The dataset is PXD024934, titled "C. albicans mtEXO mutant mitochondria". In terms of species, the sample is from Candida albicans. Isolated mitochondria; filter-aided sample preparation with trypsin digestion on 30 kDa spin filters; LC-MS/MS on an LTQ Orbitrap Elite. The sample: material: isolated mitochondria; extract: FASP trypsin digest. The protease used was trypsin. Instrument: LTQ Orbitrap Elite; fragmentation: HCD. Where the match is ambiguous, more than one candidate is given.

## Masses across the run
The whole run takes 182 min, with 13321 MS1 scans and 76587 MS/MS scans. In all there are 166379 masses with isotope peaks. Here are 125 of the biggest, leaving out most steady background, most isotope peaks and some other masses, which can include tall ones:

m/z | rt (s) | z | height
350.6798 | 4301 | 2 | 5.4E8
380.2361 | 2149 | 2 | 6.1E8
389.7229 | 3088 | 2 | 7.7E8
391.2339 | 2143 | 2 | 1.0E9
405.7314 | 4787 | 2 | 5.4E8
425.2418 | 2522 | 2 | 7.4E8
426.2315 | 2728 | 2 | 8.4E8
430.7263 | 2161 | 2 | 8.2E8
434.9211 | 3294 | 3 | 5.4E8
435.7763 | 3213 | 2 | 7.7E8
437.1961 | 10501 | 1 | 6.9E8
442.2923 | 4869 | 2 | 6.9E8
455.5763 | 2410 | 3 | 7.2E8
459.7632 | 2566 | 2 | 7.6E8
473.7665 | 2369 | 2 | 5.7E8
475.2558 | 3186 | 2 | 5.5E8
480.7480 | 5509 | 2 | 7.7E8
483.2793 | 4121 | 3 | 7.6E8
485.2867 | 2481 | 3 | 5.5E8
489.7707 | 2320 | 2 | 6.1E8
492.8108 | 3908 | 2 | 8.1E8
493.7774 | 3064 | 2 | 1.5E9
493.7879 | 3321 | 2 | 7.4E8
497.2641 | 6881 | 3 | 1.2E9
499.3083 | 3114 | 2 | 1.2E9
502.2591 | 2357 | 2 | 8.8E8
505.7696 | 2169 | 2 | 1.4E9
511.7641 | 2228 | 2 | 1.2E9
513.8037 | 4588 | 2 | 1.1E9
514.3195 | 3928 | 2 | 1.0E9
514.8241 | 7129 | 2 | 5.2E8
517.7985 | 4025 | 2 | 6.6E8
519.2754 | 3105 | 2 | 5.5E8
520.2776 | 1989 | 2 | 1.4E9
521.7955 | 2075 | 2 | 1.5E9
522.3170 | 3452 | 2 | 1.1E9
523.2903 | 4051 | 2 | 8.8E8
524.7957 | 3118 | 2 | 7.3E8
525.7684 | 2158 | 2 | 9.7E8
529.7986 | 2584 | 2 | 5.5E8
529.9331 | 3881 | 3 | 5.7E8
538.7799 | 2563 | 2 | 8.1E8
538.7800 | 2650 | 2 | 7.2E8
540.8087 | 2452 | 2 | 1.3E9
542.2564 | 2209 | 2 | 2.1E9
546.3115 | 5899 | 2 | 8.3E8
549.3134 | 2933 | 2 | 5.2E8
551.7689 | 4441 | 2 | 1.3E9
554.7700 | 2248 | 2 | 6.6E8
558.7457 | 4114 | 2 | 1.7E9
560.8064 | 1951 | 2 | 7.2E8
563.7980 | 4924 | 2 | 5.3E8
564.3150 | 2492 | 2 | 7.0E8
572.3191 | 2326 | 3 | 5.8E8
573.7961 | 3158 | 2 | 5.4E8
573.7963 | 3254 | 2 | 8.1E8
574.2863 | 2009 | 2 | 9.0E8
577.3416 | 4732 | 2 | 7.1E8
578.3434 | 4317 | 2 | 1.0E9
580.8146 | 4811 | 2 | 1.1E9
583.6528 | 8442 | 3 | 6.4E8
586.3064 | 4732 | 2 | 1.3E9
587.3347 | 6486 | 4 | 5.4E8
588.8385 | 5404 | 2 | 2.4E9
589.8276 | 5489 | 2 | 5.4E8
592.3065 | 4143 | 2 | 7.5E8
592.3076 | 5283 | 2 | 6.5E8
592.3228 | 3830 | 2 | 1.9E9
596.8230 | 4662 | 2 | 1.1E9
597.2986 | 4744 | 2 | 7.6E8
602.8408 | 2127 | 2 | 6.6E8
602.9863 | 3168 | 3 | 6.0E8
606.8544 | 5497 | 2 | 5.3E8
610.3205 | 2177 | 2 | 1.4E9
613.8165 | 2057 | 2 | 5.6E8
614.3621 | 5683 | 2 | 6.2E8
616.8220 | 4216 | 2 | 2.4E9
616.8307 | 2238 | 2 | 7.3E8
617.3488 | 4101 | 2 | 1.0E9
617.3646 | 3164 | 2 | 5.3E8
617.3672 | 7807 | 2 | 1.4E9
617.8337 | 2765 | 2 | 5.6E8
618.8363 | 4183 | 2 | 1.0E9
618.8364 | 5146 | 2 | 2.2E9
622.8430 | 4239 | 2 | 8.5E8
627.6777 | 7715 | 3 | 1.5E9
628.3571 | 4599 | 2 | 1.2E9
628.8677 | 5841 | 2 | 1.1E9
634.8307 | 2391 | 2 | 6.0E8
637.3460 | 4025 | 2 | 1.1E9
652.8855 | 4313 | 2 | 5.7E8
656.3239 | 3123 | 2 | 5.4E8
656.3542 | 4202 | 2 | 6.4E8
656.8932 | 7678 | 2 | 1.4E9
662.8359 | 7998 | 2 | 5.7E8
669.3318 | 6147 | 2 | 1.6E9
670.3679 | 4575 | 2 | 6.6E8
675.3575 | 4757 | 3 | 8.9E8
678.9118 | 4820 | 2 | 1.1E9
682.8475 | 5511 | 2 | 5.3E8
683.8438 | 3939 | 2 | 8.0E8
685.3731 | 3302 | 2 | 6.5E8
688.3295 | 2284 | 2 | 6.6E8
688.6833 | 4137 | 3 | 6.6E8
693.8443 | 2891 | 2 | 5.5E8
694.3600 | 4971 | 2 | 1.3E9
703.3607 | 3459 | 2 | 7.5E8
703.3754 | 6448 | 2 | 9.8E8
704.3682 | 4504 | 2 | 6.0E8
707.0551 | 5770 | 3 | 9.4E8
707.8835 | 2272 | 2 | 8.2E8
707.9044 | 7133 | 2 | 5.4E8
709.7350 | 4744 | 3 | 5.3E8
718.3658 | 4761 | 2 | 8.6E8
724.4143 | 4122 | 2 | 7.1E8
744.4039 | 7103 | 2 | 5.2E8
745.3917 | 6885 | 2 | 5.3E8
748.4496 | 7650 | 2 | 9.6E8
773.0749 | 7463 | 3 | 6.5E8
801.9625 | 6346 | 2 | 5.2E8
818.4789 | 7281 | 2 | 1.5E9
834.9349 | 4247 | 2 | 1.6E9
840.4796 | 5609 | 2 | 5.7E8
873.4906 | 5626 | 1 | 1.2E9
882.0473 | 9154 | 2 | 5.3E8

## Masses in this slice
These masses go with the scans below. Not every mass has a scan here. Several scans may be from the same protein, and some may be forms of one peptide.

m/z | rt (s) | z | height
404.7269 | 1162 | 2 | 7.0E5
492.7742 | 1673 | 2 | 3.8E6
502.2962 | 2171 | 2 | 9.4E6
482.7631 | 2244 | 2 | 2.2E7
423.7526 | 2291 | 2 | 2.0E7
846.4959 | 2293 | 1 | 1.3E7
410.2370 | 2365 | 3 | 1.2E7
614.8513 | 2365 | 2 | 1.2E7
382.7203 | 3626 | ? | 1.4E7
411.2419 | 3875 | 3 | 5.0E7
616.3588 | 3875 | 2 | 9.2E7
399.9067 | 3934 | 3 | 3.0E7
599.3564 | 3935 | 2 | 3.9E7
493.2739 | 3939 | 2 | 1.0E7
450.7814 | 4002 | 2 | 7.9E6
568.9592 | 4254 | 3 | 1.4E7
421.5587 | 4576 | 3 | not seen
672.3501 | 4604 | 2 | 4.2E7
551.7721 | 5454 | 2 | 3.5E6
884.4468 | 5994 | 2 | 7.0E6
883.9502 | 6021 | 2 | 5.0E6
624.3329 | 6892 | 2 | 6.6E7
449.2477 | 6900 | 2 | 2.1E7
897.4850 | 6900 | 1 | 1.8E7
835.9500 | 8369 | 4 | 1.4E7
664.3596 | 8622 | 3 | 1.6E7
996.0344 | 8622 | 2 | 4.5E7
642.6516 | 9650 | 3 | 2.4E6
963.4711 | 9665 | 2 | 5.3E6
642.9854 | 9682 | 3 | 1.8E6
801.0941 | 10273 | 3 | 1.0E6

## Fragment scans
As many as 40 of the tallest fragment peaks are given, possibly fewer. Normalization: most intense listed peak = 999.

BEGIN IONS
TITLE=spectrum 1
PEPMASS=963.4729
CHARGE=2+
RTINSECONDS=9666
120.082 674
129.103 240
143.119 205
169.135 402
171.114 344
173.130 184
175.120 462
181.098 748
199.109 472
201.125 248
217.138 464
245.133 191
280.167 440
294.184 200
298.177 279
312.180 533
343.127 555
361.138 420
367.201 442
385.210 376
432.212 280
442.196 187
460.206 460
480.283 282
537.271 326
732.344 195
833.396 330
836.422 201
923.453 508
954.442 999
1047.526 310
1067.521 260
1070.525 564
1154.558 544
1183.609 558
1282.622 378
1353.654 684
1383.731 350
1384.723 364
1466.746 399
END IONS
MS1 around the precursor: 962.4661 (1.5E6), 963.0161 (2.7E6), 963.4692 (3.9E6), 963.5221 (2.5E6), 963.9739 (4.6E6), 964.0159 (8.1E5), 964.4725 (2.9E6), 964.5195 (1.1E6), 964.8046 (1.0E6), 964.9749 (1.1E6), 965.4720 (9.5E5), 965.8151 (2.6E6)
Assignments: 175.120 is y1 +R; 954.442 is y8; 1067.521 is y9 +L; 1154.558 is y10 +S; 1282.622 is y11 +Q; 1353.654 is y12 +A; 1466.746 is y13 +I; 361.138 is b4; 460.206 is b5 +V; 343.127 is b4-H2O; 442.196 is b5-H2O; 432.212 is a5; 280.167 is int(SLP-H2O); 298.177 is int(SLP); 120.082 is imm F
Interpretation: DSTGVIAQSLPMAAMFMR - fairly confident
From: Uncharacterized protein (CAALFM_C601210WA, A0A1D8PPK2)
Likely also present: IMPTVSILFSGEIDQFK, 2+, precursor 963.01. Ions: 245.133 is b2; 294.184 is y2; 537.271 is y4; 836.422 is y7; 923.453 is y8; 1070.525 is y9; 1183.609 is y10; 1383.731 is y12

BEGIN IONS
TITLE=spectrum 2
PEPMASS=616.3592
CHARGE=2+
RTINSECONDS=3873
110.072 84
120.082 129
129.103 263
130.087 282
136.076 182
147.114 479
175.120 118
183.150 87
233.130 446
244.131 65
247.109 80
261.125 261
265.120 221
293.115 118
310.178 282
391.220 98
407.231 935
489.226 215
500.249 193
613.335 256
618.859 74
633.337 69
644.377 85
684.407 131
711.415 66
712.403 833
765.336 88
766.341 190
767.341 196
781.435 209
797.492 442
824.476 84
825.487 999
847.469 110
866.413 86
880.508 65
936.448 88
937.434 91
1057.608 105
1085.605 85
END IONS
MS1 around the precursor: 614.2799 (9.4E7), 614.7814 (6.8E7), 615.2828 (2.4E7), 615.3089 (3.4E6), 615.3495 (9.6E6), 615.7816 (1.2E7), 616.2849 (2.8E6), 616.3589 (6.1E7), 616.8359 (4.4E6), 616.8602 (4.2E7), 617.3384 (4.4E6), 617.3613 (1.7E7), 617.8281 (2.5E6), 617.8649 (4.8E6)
Assignments: 147.114 is y1 +K; 310.178 is y2 +Y; 407.231 is y3 +P; 500.249 is b4; 613.335 is b5 +L; 712.403 is b6 +V; 825.487 is b7 +I; 1085.605 is b9 +PY; 129.103 is y1-H2O; 130.087 is y1-NH3; 684.407 is a6; 797.492 is a7; 1057.608 is a9; 233.130 is int(PY-CO); 261.125 is int(PY); 136.076 is imm Y
Interpretation: VREDLVIPYK - confident
From: Uncharacterized protein (CAALFM_C601210WA, A0A1D8PPK2)

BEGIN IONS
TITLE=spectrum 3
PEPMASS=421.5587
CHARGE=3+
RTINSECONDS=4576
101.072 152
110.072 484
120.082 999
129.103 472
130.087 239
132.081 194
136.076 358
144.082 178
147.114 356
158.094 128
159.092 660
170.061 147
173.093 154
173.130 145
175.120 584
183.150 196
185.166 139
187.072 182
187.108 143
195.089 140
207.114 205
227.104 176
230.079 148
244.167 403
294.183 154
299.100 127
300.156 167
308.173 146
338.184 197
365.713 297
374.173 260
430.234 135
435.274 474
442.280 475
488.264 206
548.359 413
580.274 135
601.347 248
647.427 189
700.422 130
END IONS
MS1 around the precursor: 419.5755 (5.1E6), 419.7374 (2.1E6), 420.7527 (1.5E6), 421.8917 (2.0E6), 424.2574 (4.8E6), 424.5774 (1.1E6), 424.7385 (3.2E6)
Assignments: 147.114 is y1 +K; 294.183 is y2 +F; 488.264 is y4 +GH; 601.347 is y5 +L; 700.422 is y6 +V; 129.103 is y1-H2O; 130.087 is y1-NH3; 187.108 is a2; 308.173 is int(LGH); 110.072 is imm H; 120.082 is imm F
Interpretation: VDNSFVLGHFK - confident
From: Uncharacterized protein (CAALFM_CR00110WA, A0A1D8PRN0)

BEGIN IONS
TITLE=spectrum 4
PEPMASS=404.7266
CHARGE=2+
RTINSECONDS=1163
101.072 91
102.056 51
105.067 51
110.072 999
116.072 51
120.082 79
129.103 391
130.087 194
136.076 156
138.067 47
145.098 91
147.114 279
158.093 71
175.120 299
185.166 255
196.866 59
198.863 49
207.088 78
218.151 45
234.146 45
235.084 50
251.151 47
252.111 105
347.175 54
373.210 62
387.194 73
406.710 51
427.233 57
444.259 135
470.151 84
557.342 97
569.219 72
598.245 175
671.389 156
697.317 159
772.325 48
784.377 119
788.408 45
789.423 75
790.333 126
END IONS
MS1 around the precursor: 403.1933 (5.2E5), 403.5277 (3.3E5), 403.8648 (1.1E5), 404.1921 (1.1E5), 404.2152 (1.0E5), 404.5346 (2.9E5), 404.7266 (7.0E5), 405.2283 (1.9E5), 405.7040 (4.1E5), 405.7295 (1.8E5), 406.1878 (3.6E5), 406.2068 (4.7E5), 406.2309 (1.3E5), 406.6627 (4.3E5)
Assignments: 175.120 is y1 +R; 444.259 is y4 +PTA; 557.342 is y5 +I; 671.389 is y6 +N; 252.111 is b2 +HN; 158.093 is y1-NH3; 427.233 is y4-NH3; 235.084 is b2-NH3; 110.072 is imm H
Interpretation: HNIPTAR - confident
From: Bifunctional aminoimidazole ribotide synthase/glycinamide ribotide synthase (ADE5:7, A0A1D8PE67)

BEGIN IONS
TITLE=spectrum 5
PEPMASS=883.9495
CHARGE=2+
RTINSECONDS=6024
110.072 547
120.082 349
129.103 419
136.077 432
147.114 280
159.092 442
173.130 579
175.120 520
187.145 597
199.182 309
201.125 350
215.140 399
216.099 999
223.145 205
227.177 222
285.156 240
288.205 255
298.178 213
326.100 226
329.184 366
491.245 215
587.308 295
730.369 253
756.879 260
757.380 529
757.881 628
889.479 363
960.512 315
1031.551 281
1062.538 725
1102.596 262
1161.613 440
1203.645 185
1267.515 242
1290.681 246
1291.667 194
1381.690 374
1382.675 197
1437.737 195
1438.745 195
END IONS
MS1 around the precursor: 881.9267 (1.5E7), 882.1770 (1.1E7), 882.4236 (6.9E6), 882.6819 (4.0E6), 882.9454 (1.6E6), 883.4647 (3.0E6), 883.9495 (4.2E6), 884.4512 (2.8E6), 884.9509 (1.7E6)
Assignments: 175.120 is y1 +R; 288.205 is y2 +I; 1062.538 is y9; 1161.613 is y10 +V; 1381.690 is y12 +GY; 201.125 is b2 +SI; 173.130 is a2; 120.082 is imm F; 136.077 is imm Y
Interpretation: SIGQGYVGNFVNNEIR - fairly confident
From: asparaginase (CAALFM_CR10170CA, A0A1D8PU58)

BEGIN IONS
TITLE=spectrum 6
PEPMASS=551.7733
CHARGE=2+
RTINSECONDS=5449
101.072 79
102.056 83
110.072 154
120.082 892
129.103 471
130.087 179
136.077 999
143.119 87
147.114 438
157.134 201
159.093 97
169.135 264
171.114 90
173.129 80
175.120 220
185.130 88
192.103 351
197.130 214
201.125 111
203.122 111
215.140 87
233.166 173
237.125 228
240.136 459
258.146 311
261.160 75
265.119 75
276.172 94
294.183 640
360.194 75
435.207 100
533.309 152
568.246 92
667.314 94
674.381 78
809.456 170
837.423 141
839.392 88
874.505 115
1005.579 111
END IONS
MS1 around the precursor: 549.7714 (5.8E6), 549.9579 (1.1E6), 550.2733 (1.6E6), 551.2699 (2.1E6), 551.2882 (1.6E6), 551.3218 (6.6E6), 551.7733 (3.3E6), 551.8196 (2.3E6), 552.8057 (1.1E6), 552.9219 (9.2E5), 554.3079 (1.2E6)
Assignments: none made
Interpretation: unassigned

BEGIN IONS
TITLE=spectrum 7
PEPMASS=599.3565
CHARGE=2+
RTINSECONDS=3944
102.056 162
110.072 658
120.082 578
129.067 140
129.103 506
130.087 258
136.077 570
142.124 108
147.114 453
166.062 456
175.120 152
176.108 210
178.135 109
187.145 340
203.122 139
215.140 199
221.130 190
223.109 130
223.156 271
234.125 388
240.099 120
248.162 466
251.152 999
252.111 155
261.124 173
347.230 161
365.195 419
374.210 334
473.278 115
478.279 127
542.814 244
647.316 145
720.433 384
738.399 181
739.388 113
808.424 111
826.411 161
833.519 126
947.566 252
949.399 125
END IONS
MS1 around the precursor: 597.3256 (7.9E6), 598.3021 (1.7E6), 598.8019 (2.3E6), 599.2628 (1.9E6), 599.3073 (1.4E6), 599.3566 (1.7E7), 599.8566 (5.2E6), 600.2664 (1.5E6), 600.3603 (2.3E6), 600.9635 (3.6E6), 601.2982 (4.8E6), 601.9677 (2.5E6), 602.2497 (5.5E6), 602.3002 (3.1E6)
Assignments: 147.114 is y1 +K; 248.162 is y2 +T; 347.230 is y3 +V; 720.433 is y6 +PYL; 833.519 is y7 +L; 947.566 is y8 +N; 542.814 is y9++ +H; 251.152 is b2 +LH; 365.195 is b3 +N; 478.279 is b4 +L; 738.399 is b6 +PY; 129.103 is y1-H2O; 130.087 is y1-NH3; 223.156 is a2; 252.111 is int(HN); 261.124 is int(PY); 374.210 is int(LPY); 473.278 is int(PYLV); 110.072 is imm H; 136.077 is imm Y
Interpretation: LHNLPYLVTK - confident
From: Large ribosomal subunit protein bL21m (CAALFM_C703000CA, A0A1D8PRA1)

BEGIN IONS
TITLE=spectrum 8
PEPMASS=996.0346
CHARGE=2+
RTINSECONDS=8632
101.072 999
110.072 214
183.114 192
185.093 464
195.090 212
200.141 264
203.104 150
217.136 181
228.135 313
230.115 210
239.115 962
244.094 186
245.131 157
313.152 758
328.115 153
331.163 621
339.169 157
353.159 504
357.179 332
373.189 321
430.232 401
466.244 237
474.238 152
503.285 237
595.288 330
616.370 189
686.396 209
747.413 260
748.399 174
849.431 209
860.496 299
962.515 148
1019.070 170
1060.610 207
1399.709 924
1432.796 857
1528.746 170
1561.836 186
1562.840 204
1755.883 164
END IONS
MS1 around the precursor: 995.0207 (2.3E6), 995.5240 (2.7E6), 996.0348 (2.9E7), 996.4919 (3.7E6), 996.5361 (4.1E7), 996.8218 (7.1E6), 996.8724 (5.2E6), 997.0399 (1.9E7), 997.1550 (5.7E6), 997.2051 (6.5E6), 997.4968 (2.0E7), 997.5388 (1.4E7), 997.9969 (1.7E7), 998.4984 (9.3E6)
Assignments: 503.285 is y4; 616.370 is y5 +I; 747.413 is y6 +M; 860.496 is y7 +L; 1060.610 is y9 +TV; 1432.796 is y12 +PFQ; 1561.836 is y13 +E; 203.104 is b2 +TT; 331.163 is b3 +Q; 430.232 is b4 +V; 185.093 is b2-H2O; 313.152 is b3-H2O; 339.169 is int(QVE-H2O); 357.179 is int(QVE); 373.189 is int(PFQ); 474.238 is int(PFQT); 686.396 is int(PFQTVL); 101.072 is imm Q; 1562.840 is y13 iso1
Interpretation: TTQVEPFQTVLMINELK - confident
From: Large ribosomal subunit protein bL21m (CAALFM_C703000CA, A0A1D8PRA1)

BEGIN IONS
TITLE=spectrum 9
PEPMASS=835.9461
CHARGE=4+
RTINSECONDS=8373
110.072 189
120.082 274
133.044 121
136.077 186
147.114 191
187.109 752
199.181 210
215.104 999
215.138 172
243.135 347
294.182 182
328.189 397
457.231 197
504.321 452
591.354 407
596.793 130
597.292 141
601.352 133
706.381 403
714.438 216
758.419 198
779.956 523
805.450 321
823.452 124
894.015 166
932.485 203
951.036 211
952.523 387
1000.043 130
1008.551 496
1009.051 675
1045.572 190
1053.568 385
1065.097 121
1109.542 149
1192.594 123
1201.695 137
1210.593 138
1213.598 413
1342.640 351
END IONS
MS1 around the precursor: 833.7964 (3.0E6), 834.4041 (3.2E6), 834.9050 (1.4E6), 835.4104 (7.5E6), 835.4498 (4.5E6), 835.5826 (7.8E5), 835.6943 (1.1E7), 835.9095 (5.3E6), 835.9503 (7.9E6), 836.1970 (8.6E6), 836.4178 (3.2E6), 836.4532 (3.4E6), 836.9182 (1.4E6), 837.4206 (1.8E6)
Assignments: none made
Interpretation: unknown
Part of the spectrum fits: DVIEC(+57.02)TFVDSPLFK, 2+, precursor 835.41. Ions: 147.114 is y1; 215.104 is b2; 294.182 is y2; 328.189 is b3; 457.231 is b4; 504.321 is y4; 591.354 is y5; 706.381 is y6; 805.450 is y7; 1053.568 is y9; 1213.598 is y10; 1342.640 is y11

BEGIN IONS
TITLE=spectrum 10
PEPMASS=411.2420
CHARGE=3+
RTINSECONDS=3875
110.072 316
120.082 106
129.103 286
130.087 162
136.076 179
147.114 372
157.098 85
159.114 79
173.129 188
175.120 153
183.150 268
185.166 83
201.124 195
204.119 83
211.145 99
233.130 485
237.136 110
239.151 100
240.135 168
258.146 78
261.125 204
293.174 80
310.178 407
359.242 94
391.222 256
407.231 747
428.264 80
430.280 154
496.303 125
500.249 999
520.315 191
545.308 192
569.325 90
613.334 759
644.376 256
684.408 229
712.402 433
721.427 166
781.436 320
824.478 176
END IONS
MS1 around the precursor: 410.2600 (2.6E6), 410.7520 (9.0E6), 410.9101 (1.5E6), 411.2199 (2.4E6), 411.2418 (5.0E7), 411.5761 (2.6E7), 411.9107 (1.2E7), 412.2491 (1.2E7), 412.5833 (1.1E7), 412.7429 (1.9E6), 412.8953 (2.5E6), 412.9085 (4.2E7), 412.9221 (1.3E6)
The same neutral mass as scan 2, at another charge and at about the same time. The peaks in common include that scan's b4, b5, b6, y1, y2 and y3.
Assignments: 147.114 is y1 +K; 310.178 is y2 +Y; 407.231 is y3 +P; 204.119 is y3++; 520.315 is y4 +I; 500.249 is b4; 613.334 is b5 +L; 712.402 is b6 +V; 129.103 is y1-H2O; 130.087 is y1-NH3; 239.151 is b2-NH3; 120.082 is b2-NH3++; 684.408 is a6; 183.150 is int(IP-CO); 211.145 is int(IP); 233.130 is int(PY-CO); 261.125 is int(PY); 136.076 is imm Y
Interpretation: VREDLVIPYK - confident
From: Uncharacterized protein (CAALFM_C601210WA, A0A1D8PPK2)

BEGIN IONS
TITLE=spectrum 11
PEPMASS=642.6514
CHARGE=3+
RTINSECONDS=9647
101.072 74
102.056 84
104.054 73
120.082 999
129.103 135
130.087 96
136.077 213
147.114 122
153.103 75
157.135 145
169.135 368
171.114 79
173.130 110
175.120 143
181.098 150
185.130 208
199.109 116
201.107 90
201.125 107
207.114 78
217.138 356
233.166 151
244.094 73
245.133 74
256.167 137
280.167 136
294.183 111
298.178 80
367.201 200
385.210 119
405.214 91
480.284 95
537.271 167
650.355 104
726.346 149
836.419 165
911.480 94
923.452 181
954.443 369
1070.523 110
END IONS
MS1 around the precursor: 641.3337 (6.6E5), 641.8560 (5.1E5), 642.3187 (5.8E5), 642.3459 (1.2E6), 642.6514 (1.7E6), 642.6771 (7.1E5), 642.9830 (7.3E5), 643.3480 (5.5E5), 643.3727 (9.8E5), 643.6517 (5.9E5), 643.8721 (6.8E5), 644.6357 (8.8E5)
Assignments: 175.120 is y1 +R; 726.346 is y6; 954.443 is y8 +PM; 280.167 is int(SLP-H2O); 298.178 is int(SLP); 101.072 is imm Q; 104.054 is imm M; 120.082 is imm F
Interpretation: DSTGVIAQSLPMAAMFMR - tentative
From: Uncharacterized protein (CAALFM_C601210WA, A0A1D8PPK2), if the peptide is right
Likely also present: IMPTVSILFSGEIDQFK, 3+, precursor 642.34. Ions: 147.114 is y1; 245.133 is b2; 294.183 is y2; 537.271 is y4; 650.355 is y5; 836.419 is y7; 923.452 is y8

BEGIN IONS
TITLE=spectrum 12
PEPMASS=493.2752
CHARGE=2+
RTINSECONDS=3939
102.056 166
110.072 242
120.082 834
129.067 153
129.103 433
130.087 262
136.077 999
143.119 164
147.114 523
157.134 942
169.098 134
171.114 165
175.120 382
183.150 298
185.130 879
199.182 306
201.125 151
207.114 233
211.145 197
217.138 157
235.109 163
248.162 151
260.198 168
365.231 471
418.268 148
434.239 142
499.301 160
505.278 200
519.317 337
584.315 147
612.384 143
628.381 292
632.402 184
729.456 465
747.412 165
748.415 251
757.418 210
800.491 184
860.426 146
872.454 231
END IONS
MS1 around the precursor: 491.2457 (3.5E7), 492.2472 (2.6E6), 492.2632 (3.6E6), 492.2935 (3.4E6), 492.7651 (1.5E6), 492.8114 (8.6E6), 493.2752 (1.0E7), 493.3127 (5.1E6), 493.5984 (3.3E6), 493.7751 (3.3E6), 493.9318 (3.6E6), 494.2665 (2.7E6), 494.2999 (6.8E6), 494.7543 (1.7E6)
Assignments: 147.114 is y1 +K; 248.162 is y2 +T; 872.454 is y8; 171.114 is b2 +IG; 129.103 is y1-H2O; 130.087 is y1-NH3; 143.119 is a2; 120.082 is imm F; 136.077 is imm Y
Interpretation: IGSGFYITK - confident
From: asparaginase (CAALFM_CR10170CA, A0A1D8PU58)
Likely also present: ALAPITGTLK, 2+, precursor 492.81. Ions: 185.130 is b2; 260.198 is y2; 418.268 is y4; 519.317 is y5; 632.402 is y6; 800.491 is y8

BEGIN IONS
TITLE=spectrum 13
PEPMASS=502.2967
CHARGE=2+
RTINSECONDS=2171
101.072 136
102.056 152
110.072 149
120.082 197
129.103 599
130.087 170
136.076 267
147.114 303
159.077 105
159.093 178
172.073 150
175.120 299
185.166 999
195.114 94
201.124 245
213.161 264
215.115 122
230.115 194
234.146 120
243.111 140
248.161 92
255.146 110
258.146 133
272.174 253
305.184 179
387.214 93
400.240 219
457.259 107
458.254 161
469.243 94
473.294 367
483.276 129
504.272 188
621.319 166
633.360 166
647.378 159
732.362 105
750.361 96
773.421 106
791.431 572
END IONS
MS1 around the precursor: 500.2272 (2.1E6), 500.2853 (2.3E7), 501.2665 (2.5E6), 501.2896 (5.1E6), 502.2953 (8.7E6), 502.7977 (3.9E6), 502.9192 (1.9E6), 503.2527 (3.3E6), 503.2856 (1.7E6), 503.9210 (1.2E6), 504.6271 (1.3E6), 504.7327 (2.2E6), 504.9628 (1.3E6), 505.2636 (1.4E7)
Assignments: 147.114 is y1 +K; 234.146 is y2 +S; 305.184 is y3 +A; 633.360 is y7; 791.431 is y9 +GT; 213.161 is b2 +VL; 129.103 is y1-H2O; 130.087 is y1-NH3; 773.421 is y9-H2O; 387.214 is y9-H2O++; 185.166 is a2
Interpretation: VLGTGGTIASK - confident
From: asparaginase (CAALFM_CR10170CA, A0A1D8PU58)

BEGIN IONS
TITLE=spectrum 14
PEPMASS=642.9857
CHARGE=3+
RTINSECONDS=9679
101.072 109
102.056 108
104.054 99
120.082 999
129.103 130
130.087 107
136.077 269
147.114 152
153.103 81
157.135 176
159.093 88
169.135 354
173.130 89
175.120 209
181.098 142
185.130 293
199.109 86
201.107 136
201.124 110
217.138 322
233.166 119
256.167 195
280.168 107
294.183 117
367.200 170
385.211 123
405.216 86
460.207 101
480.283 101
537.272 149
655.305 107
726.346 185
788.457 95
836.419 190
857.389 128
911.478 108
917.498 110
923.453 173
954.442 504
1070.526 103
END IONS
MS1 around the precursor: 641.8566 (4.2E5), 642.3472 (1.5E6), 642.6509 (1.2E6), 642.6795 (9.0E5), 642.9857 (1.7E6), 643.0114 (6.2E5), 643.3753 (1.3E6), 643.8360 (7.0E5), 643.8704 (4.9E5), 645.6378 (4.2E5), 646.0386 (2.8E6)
Assignments: 175.120 is y1 +R; 655.305 is y5; 726.346 is y6 +A; 857.389 is y7 +M; 954.442 is y8 +P; 460.207 is b5; 101.072 is imm Q; 104.054 is imm M; 120.082 is imm F
Interpretation: DSTGVIAQSLPMAAMFMR isolated at M+1 - fairly confident
From: Uncharacterized protein (CAALFM_C601210WA, A0A1D8PPK2)

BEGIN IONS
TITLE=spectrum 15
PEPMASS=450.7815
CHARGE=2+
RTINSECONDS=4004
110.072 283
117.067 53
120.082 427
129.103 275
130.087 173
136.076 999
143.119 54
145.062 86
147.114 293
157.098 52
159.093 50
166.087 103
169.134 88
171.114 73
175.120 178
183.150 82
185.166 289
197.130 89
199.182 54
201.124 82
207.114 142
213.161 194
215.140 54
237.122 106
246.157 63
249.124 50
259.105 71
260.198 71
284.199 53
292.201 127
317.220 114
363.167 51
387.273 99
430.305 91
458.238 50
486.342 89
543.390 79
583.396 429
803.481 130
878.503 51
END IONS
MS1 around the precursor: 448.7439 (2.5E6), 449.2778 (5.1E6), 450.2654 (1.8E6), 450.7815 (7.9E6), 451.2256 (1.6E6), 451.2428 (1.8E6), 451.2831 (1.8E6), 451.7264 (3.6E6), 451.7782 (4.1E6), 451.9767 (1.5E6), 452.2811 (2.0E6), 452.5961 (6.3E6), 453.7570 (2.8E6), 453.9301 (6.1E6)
Assignments: 147.114 is y1 +K; 260.198 is y2 +L; 317.220 is y3 +G; 430.305 is y4 +I; 543.390 is y5 +L; 145.062 is b2 +SG; 259.105 is b3 +N; 129.103 is y1-H2O; 130.087 is y1-NH3; 117.067 is a2
Interpretation: SGNVLIGLK - confident
From: Bifunctional aminoimidazole ribotide synthase/glycinamide ribotide synthase (ADE5:7, A0A1D8PE67)

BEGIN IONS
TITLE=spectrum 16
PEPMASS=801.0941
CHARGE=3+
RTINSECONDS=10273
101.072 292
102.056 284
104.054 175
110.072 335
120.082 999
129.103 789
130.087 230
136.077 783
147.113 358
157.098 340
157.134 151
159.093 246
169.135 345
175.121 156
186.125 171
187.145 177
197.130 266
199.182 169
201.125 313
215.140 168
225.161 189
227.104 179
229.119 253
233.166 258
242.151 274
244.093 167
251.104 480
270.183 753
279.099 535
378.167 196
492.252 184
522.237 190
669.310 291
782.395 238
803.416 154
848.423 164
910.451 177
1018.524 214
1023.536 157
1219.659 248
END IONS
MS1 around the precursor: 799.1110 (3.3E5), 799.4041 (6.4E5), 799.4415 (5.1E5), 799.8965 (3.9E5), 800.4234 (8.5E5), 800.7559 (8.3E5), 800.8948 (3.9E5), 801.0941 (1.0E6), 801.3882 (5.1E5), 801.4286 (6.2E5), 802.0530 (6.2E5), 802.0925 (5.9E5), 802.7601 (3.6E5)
Assignments: 147.113 is y1 +K; 492.252 is y4 +MVD; 848.423 is y7 +NEI; 1018.524 is y9 +GL; 157.098 is b2 +GV; 270.183 is b3 +L; 130.087 is y1-NH3; 129.103 is a2; 101.072 is imm Q; 102.056 is imm E; 104.054 is imm M
Interpretation: GVLIPETTEEALQGLNEIMVDK isolated at M+2 - fairly confident
From: Bifunctional aminoimidazole ribotide synthase/glycinamide ribotide synthase (ADE5:7, A0A1D8PE67)

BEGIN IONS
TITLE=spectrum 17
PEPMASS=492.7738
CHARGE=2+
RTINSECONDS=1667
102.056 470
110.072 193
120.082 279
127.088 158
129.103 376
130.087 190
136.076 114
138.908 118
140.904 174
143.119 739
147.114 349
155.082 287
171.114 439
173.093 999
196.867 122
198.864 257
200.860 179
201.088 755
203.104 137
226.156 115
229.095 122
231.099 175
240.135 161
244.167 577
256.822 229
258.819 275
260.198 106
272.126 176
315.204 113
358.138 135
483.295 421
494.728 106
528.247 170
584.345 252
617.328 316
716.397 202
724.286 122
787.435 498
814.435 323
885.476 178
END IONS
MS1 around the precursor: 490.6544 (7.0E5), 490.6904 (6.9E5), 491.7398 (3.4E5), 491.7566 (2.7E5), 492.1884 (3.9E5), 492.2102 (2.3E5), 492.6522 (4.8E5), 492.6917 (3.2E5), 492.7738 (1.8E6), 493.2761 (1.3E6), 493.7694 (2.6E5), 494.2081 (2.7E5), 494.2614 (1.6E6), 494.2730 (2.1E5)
Assignments: 147.114 is y1 +K; 244.167 is y2 +P; 315.204 is y3 +A; 483.295 is y5 +PA; 584.345 is y6 +T; 814.435 is y8 +TE; 885.476 is y9 +A; 171.114 is b2 +VA; 129.103 is y1-H2O; 130.087 is y1-NH3; 226.156 is y2-H2O; 143.119 is a2; 240.135 is int(PAA); 102.056 is imm E
Interpretation: VATETPAAPK - confident
From: Uncharacterized protein (CAALFM_C601210WA, A0A1D8PPK2)

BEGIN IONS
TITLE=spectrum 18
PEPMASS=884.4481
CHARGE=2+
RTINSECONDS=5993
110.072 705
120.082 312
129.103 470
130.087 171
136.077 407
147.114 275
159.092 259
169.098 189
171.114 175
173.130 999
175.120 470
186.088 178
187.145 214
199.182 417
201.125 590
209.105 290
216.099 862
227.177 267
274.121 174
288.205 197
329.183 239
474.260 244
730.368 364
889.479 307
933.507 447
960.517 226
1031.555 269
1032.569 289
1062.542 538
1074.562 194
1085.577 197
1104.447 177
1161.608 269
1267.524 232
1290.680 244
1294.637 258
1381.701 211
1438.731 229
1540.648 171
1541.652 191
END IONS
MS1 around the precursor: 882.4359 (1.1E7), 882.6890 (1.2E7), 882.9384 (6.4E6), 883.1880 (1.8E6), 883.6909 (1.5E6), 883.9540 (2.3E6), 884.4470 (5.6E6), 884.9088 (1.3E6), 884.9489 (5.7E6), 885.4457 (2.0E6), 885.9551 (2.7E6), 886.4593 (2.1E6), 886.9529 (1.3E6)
Assignments: 175.120 is y1 +R; 288.205 is y2 +I; 1062.542 is y9; 1161.608 is y10 +V; 1381.701 is y12 +GY; 201.125 is b2 +SI; 173.130 is a2; 120.082 is imm F; 136.077 is imm Y
Interpretation: SIGQGYVGNFVNNEIR isolated at M+1 - leaning
From: asparaginase (CAALFM_CR10170CA, A0A1D8PU58), if the peptide is right

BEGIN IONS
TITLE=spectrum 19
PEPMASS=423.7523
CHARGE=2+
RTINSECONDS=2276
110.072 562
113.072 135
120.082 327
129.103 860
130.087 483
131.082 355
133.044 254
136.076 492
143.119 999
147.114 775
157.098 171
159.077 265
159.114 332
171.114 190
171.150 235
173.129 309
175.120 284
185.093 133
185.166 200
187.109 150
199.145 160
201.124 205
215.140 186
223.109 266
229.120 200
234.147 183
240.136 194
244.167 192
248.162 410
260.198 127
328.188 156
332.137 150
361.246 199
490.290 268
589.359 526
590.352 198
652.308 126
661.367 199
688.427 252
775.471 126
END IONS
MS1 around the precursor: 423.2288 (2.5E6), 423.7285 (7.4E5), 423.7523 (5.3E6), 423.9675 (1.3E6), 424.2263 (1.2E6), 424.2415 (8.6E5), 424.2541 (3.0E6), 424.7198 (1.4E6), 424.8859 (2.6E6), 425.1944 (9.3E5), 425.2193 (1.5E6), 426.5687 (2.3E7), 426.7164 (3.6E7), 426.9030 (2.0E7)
Assignments: 147.114 is y1 +K; 248.162 is y2 +T; 361.246 is y3 +I; 490.290 is y4 +E; 589.359 is y5 +V; 688.427 is y6 +V; 159.077 is b2 +AS; 129.103 is y1-H2O; 130.087 is y1-NH3; 240.136 is b3-H2O; 131.082 is a2; 328.188 is int(VVE)
Interpretation: ASVVEITK - confident
From: Large ribosomal subunit protein bL21m (CAALFM_C703000CA, A0A1D8PRA1)

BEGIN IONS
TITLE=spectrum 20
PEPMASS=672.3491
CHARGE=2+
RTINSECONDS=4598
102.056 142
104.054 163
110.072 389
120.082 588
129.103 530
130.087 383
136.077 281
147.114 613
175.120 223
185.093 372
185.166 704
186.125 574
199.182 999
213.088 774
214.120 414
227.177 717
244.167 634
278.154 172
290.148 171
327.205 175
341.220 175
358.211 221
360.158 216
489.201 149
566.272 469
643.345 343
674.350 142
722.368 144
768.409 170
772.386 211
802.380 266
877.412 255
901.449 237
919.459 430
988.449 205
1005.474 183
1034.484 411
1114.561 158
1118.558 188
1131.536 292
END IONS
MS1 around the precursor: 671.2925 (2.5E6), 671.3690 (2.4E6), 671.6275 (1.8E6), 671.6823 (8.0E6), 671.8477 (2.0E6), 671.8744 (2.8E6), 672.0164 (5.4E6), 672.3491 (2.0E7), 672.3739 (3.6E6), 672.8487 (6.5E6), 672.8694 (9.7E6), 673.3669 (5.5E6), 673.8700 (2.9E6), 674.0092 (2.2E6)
Assignments: 147.114 is y1 +K; 244.167 is y2 +P; 358.211 is y3 +N; 643.345 is y6 +GEV; 772.386 is y7 +E; 919.459 is y8 +F; 1034.484 is y9 +D; 1131.536 is y10 +P; 566.272 is y10++; 129.103 is y1-H2O; 130.087 is y1-NH3; 901.449 is y8-H2O; 185.166 is a2; 360.158 is int(PDF); 489.201 is int(PDFE); 102.056 is imm E; 120.082 is imm F
Interpretation: LVPDFEGEVNPK - confident
From: Succinate dehydrogenase assembly factor 4, mitochondrial (SDH8, A0A1D8PGP5)

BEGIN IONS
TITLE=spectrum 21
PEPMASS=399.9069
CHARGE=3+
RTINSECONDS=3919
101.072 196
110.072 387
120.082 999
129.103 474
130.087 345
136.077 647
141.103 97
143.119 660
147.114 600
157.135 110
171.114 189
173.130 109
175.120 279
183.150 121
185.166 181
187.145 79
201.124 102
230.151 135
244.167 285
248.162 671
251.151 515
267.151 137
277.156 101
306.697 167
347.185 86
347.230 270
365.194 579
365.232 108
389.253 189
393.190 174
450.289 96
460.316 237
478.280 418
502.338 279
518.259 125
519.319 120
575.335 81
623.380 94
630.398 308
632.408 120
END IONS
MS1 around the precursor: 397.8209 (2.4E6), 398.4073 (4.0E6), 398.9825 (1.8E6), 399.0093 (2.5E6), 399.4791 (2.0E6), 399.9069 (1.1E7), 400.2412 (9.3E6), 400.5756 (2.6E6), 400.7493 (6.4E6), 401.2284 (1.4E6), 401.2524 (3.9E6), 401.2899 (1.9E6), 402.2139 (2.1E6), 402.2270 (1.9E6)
Same neutral mass as scan 7, in a different charge state and at about the same time. The peaks in common include scan 7's b2, b3, b4, y1, y2 and y3.
Assignments: 147.114 is y1 +K; 248.162 is y2 +T; 347.230 is y3 +V; 460.316 is y4 +L; 623.380 is y5 +Y; 251.151 is b2 +LH; 365.194 is b3 +N; 478.280 is b4 +L; 575.335 is b5 +P; 129.103 is y1-H2O; 130.087 is y1-NH3; 230.151 is y2-H2O; 347.185 is b3-H2O; 173.130 is int(VT-CO); 201.124 is int(VT); 277.156 is int(YL); 110.072 is imm H; 136.077 is imm Y
Interpretation: LHNLPYLVTK - confident
From: Large ribosomal subunit protein bL21m (CAALFM_C703000CA, A0A1D8PRA1)

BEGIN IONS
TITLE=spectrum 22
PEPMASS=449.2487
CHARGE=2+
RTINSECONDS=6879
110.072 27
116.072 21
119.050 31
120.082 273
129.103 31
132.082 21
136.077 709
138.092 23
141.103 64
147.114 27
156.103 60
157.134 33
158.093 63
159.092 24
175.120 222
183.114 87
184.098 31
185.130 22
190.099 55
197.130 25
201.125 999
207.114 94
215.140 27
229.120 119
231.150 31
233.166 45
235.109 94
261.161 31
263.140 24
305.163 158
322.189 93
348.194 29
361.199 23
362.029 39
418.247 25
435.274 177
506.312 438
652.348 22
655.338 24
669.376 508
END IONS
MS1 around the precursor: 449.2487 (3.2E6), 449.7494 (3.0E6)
Assignments: 175.120 is y1 +R; 322.189 is y2 +F; 435.274 is y3 +I; 506.312 is y4 +A; 669.376 is y5 +Y; 229.120 is b2 +DL; 158.093 is y1-NH3; 305.163 is y2-NH3; 418.247 is y3-NH3; 652.348 is y5-NH3; 201.125 is a2; 157.134 is int(AI-CO); 185.130 is int(AI); 207.114 is int(YA-CO); 233.166 is int(IF-CO); 235.109 is int(YA); 261.161 is int(IF); 348.194 is int(LYA); 120.082 is imm F; 136.077 is imm Y
Interpretation: DLYAIFR - confident
From: Large ribosomal subunit protein bL21m (CAALFM_C703000CA, A0A1D8PRA1)

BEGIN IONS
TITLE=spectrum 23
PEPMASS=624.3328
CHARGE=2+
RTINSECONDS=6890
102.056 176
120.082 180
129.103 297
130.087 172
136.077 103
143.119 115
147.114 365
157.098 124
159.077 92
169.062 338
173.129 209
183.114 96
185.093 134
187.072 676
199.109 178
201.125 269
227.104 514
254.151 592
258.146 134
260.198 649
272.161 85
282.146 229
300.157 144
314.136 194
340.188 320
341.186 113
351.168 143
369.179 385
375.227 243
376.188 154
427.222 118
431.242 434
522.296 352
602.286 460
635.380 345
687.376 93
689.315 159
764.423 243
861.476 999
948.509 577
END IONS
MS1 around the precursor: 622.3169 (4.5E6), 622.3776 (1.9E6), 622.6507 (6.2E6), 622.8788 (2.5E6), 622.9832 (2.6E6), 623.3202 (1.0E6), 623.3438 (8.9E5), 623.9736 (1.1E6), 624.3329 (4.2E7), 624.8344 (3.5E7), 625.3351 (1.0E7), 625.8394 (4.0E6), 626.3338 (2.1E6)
Assignments: 147.114 is y1 +K; 260.198 is y2 +L; 375.227 is y3 +D; 522.296 is y4 +F; 635.380 is y5 +L; 764.423 is y6 +E; 861.476 is y7 +P; 431.242 is y7++; 948.509 is y8 +S; 187.072 is b2 +EG; 300.157 is b3 +I; 129.103 is y1-H2O; 130.087 is y1-NH3; 169.062 is b2-H2O; 282.146 is b3-H2O; 369.179 is b4-H2O; 102.056 is a1; 159.077 is a2; 272.161 is a3; 157.098 is int(SP-CO); 173.129 is int(IS-CO); 183.114 is int(IS-H2O); 185.093 is int(SP); 199.109 is int(PE-CO); 201.125 is int(IS); 227.104 is int(PE); 258.146 is int(GIS); 314.136 is int(SPE); 340.188 is int(PEL); 376.188 is int(LFD); 427.222 is int(ISPE); 602.286 is int(PELFD); 120.082 is imm F
Interpretation: EGISPELFDLK - confident
From: Large ribosomal subunit protein bL21m (CAALFM_C703000CA, A0A1D8PRA1)

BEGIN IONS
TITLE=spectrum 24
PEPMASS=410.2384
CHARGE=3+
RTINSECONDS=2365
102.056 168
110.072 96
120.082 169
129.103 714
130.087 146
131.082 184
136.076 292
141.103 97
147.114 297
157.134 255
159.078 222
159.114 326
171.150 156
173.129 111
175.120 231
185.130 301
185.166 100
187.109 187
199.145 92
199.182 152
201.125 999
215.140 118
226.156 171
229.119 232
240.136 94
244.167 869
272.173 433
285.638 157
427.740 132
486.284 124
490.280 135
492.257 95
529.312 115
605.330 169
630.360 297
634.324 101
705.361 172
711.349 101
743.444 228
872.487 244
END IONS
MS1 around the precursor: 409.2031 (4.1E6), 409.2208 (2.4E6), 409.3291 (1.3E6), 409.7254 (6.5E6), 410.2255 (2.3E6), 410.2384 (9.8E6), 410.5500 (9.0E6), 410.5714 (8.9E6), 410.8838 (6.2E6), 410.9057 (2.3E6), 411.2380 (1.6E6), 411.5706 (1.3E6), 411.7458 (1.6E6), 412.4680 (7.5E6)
Against scan 19, this peptide measures about 382.20 Da heavier. Shared peaks include that scan's b2. Shifted by that mass: scan 19's y1 to 529.312 (y4 here), y2 to 630.360 (y5 here), y3 to 743.444 (y6 here), y4 to 872.487 (y7 here).
Assignments: 175.120 is y1 +R; 272.173 is y2 +P; 529.312 is y4 +KE; 630.360 is y5 +T; 743.444 is y6 +I; 872.487 is y7 +E; 486.284 is y8++ +V; 159.078 is b2 +AS; 427.740 is y7-H2O++; 240.136 is b3-H2O; 131.082 is a2; 102.056 is imm E
Interpretation: ASVVEITKEPR - confident
From: Large ribosomal subunit protein bL21m (CAALFM_C703000CA, A0A1D8PRA1)

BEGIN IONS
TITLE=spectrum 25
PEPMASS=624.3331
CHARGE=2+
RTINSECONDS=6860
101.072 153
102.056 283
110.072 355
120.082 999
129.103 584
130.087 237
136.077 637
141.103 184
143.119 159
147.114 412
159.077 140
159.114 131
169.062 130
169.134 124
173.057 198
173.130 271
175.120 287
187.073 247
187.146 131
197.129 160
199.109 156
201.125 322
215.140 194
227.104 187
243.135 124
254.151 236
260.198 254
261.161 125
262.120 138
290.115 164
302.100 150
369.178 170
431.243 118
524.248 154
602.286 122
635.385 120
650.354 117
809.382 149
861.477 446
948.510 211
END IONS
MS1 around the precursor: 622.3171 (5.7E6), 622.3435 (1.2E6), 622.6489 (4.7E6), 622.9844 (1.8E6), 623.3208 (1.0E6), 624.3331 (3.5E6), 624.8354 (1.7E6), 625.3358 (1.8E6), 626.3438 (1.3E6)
Same precursor as scan 23. The peaks in common include that scan's b2, y1, y2, y5, y7, y7++ and y8.
Assignments: 147.114 is y1 +K; 260.198 is y2 +L; 635.385 is y5 +LFD; 861.477 is y7 +PE; 431.243 is y7++; 948.510 is y8 +S; 187.073 is b2 +EG; 129.103 is y1-H2O; 130.087 is y1-NH3; 169.062 is b2-H2O; 369.178 is b4-H2O; 102.056 is a1; 159.077 is a2; 602.286 is int(PELFD); 120.082 is imm F
Interpretation: EGISPELFDLK - confident
From: Large ribosomal subunit protein bL21m (CAALFM_C703000CA, A0A1D8PRA1)

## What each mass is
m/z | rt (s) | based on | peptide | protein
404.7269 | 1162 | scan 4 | HNIPTAR | ADE5:7
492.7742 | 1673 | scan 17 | VATETPAAPK | Uncharacterized protein (A0A1D8PPK2)
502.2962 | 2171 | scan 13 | VLGTGGTIASK | asparaginase (A0A1D8PU58)
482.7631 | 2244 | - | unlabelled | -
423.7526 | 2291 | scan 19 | ASVVEITK | Large ribosomal subunit protein bL21m (A0A1D8PRA1)
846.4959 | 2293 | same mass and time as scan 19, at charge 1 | ASVVEITK | Large ribosomal subunit protein bL21m (A0A1D8PRA1)
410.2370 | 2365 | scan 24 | ASVVEITKEPR | Large ribosomal subunit protein bL21m (A0A1D8PRA1)
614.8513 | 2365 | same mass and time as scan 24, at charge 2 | ASVVEITKEPR | Large ribosomal subunit protein bL21m (A0A1D8PRA1)
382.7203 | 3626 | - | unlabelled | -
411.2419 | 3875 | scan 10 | VREDLVIPYK | Uncharacterized protein (A0A1D8PPK2)
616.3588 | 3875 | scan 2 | VREDLVIPYK | Uncharacterized protein (A0A1D8PPK2)
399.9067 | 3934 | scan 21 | LHNLPYLVTK | Large ribosomal subunit protein bL21m (A0A1D8PRA1)
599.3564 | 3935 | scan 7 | LHNLPYLVTK | Large ribosomal subunit protein bL21m (A0A1D8PRA1)
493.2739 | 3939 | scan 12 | IGSGFYITK | asparaginase (A0A1D8PU58)
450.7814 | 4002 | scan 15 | SGNVLIGLK | ADE5:7
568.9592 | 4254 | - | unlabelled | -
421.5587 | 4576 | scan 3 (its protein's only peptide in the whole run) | VDNSFVLGHFK | Uncharacterized protein (A0A1D8PRN0) (rests on one peptide)
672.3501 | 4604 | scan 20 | LVPDFEGEVNPK | SDH8
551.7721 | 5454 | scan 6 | unlabelled | -
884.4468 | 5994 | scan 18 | SIGQGYVGNFVNNEIR isolated at M+1 (uncertain) | asparaginase (A0A1D8PU58), if the peptide is right
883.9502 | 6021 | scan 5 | SIGQGYVGNFVNNEIR | asparaginase (A0A1D8PU58)
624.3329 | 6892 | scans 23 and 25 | EGISPELFDLK | Large ribosomal subunit protein bL21m (A0A1D8PRA1)
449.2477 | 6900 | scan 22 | DLYAIFR | Large ribosomal subunit protein bL21m (A0A1D8PRA1)
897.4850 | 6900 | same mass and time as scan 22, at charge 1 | DLYAIFR | Large ribosomal subunit protein bL21m (A0A1D8PRA1)
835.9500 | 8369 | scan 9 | unlabelled | -
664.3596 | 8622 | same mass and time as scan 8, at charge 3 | TTQVEPFQTVLMINELK | Large ribosomal subunit protein bL21m (A0A1D8PRA1)
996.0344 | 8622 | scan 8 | TTQVEPFQTVLMINELK | Large ribosomal subunit protein bL21m (A0A1D8PRA1)
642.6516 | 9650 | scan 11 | DSTGVIAQSLPMAAMFMR (uncertain) | Uncharacterized protein (A0A1D8PPK2), if the peptide is right
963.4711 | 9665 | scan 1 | DSTGVIAQSLPMAAMFMR | Uncharacterized protein (A0A1D8PPK2)
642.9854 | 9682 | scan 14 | DSTGVIAQSLPMAAMFMR isolated at M+1 | Uncharacterized protein (A0A1D8PPK2)
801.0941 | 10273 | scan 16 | GVLIPETTEEALQGLNEIMVDK isolated at M+2 | ADE5:7

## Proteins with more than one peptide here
- Scans 1, 2, 10, 14 and 17: 3 peptides of Uncharacterized protein (CAALFM_C601210WA, A0A1D8PPK2). These scans cover residues 5-14, 23-40 and 106-115 of its 115 residues. Scan 11 may belong here too.
- Scans 4, 15 and 16: 3 peptides of Bifunctional aminoimidazole ribotide synthase/glycinamide ribotide synthase (ADE5:7, A0A1D8PE67). These scans cover residues 122-128, 161-182 and 624-632 of its 802 residues.
- Scans 5, 12 and 13: 3 peptides of asparaginase (CAALFM_CR10170CA, A0A1D8PU58). These scans cover residues 128-138, 276-284 and 295-310 of its 484 residues. Scan 18 may belong here too.
- Scans 7, 8, 19, 21, 22, 23, 24 and 25: 6 peptides of Large ribosomal subunit protein bL21m (CAALFM_C703000CA, A0A1D8PRA1). These scans cover residues 52-68, 106-127 and 142-158 of its 160 residues.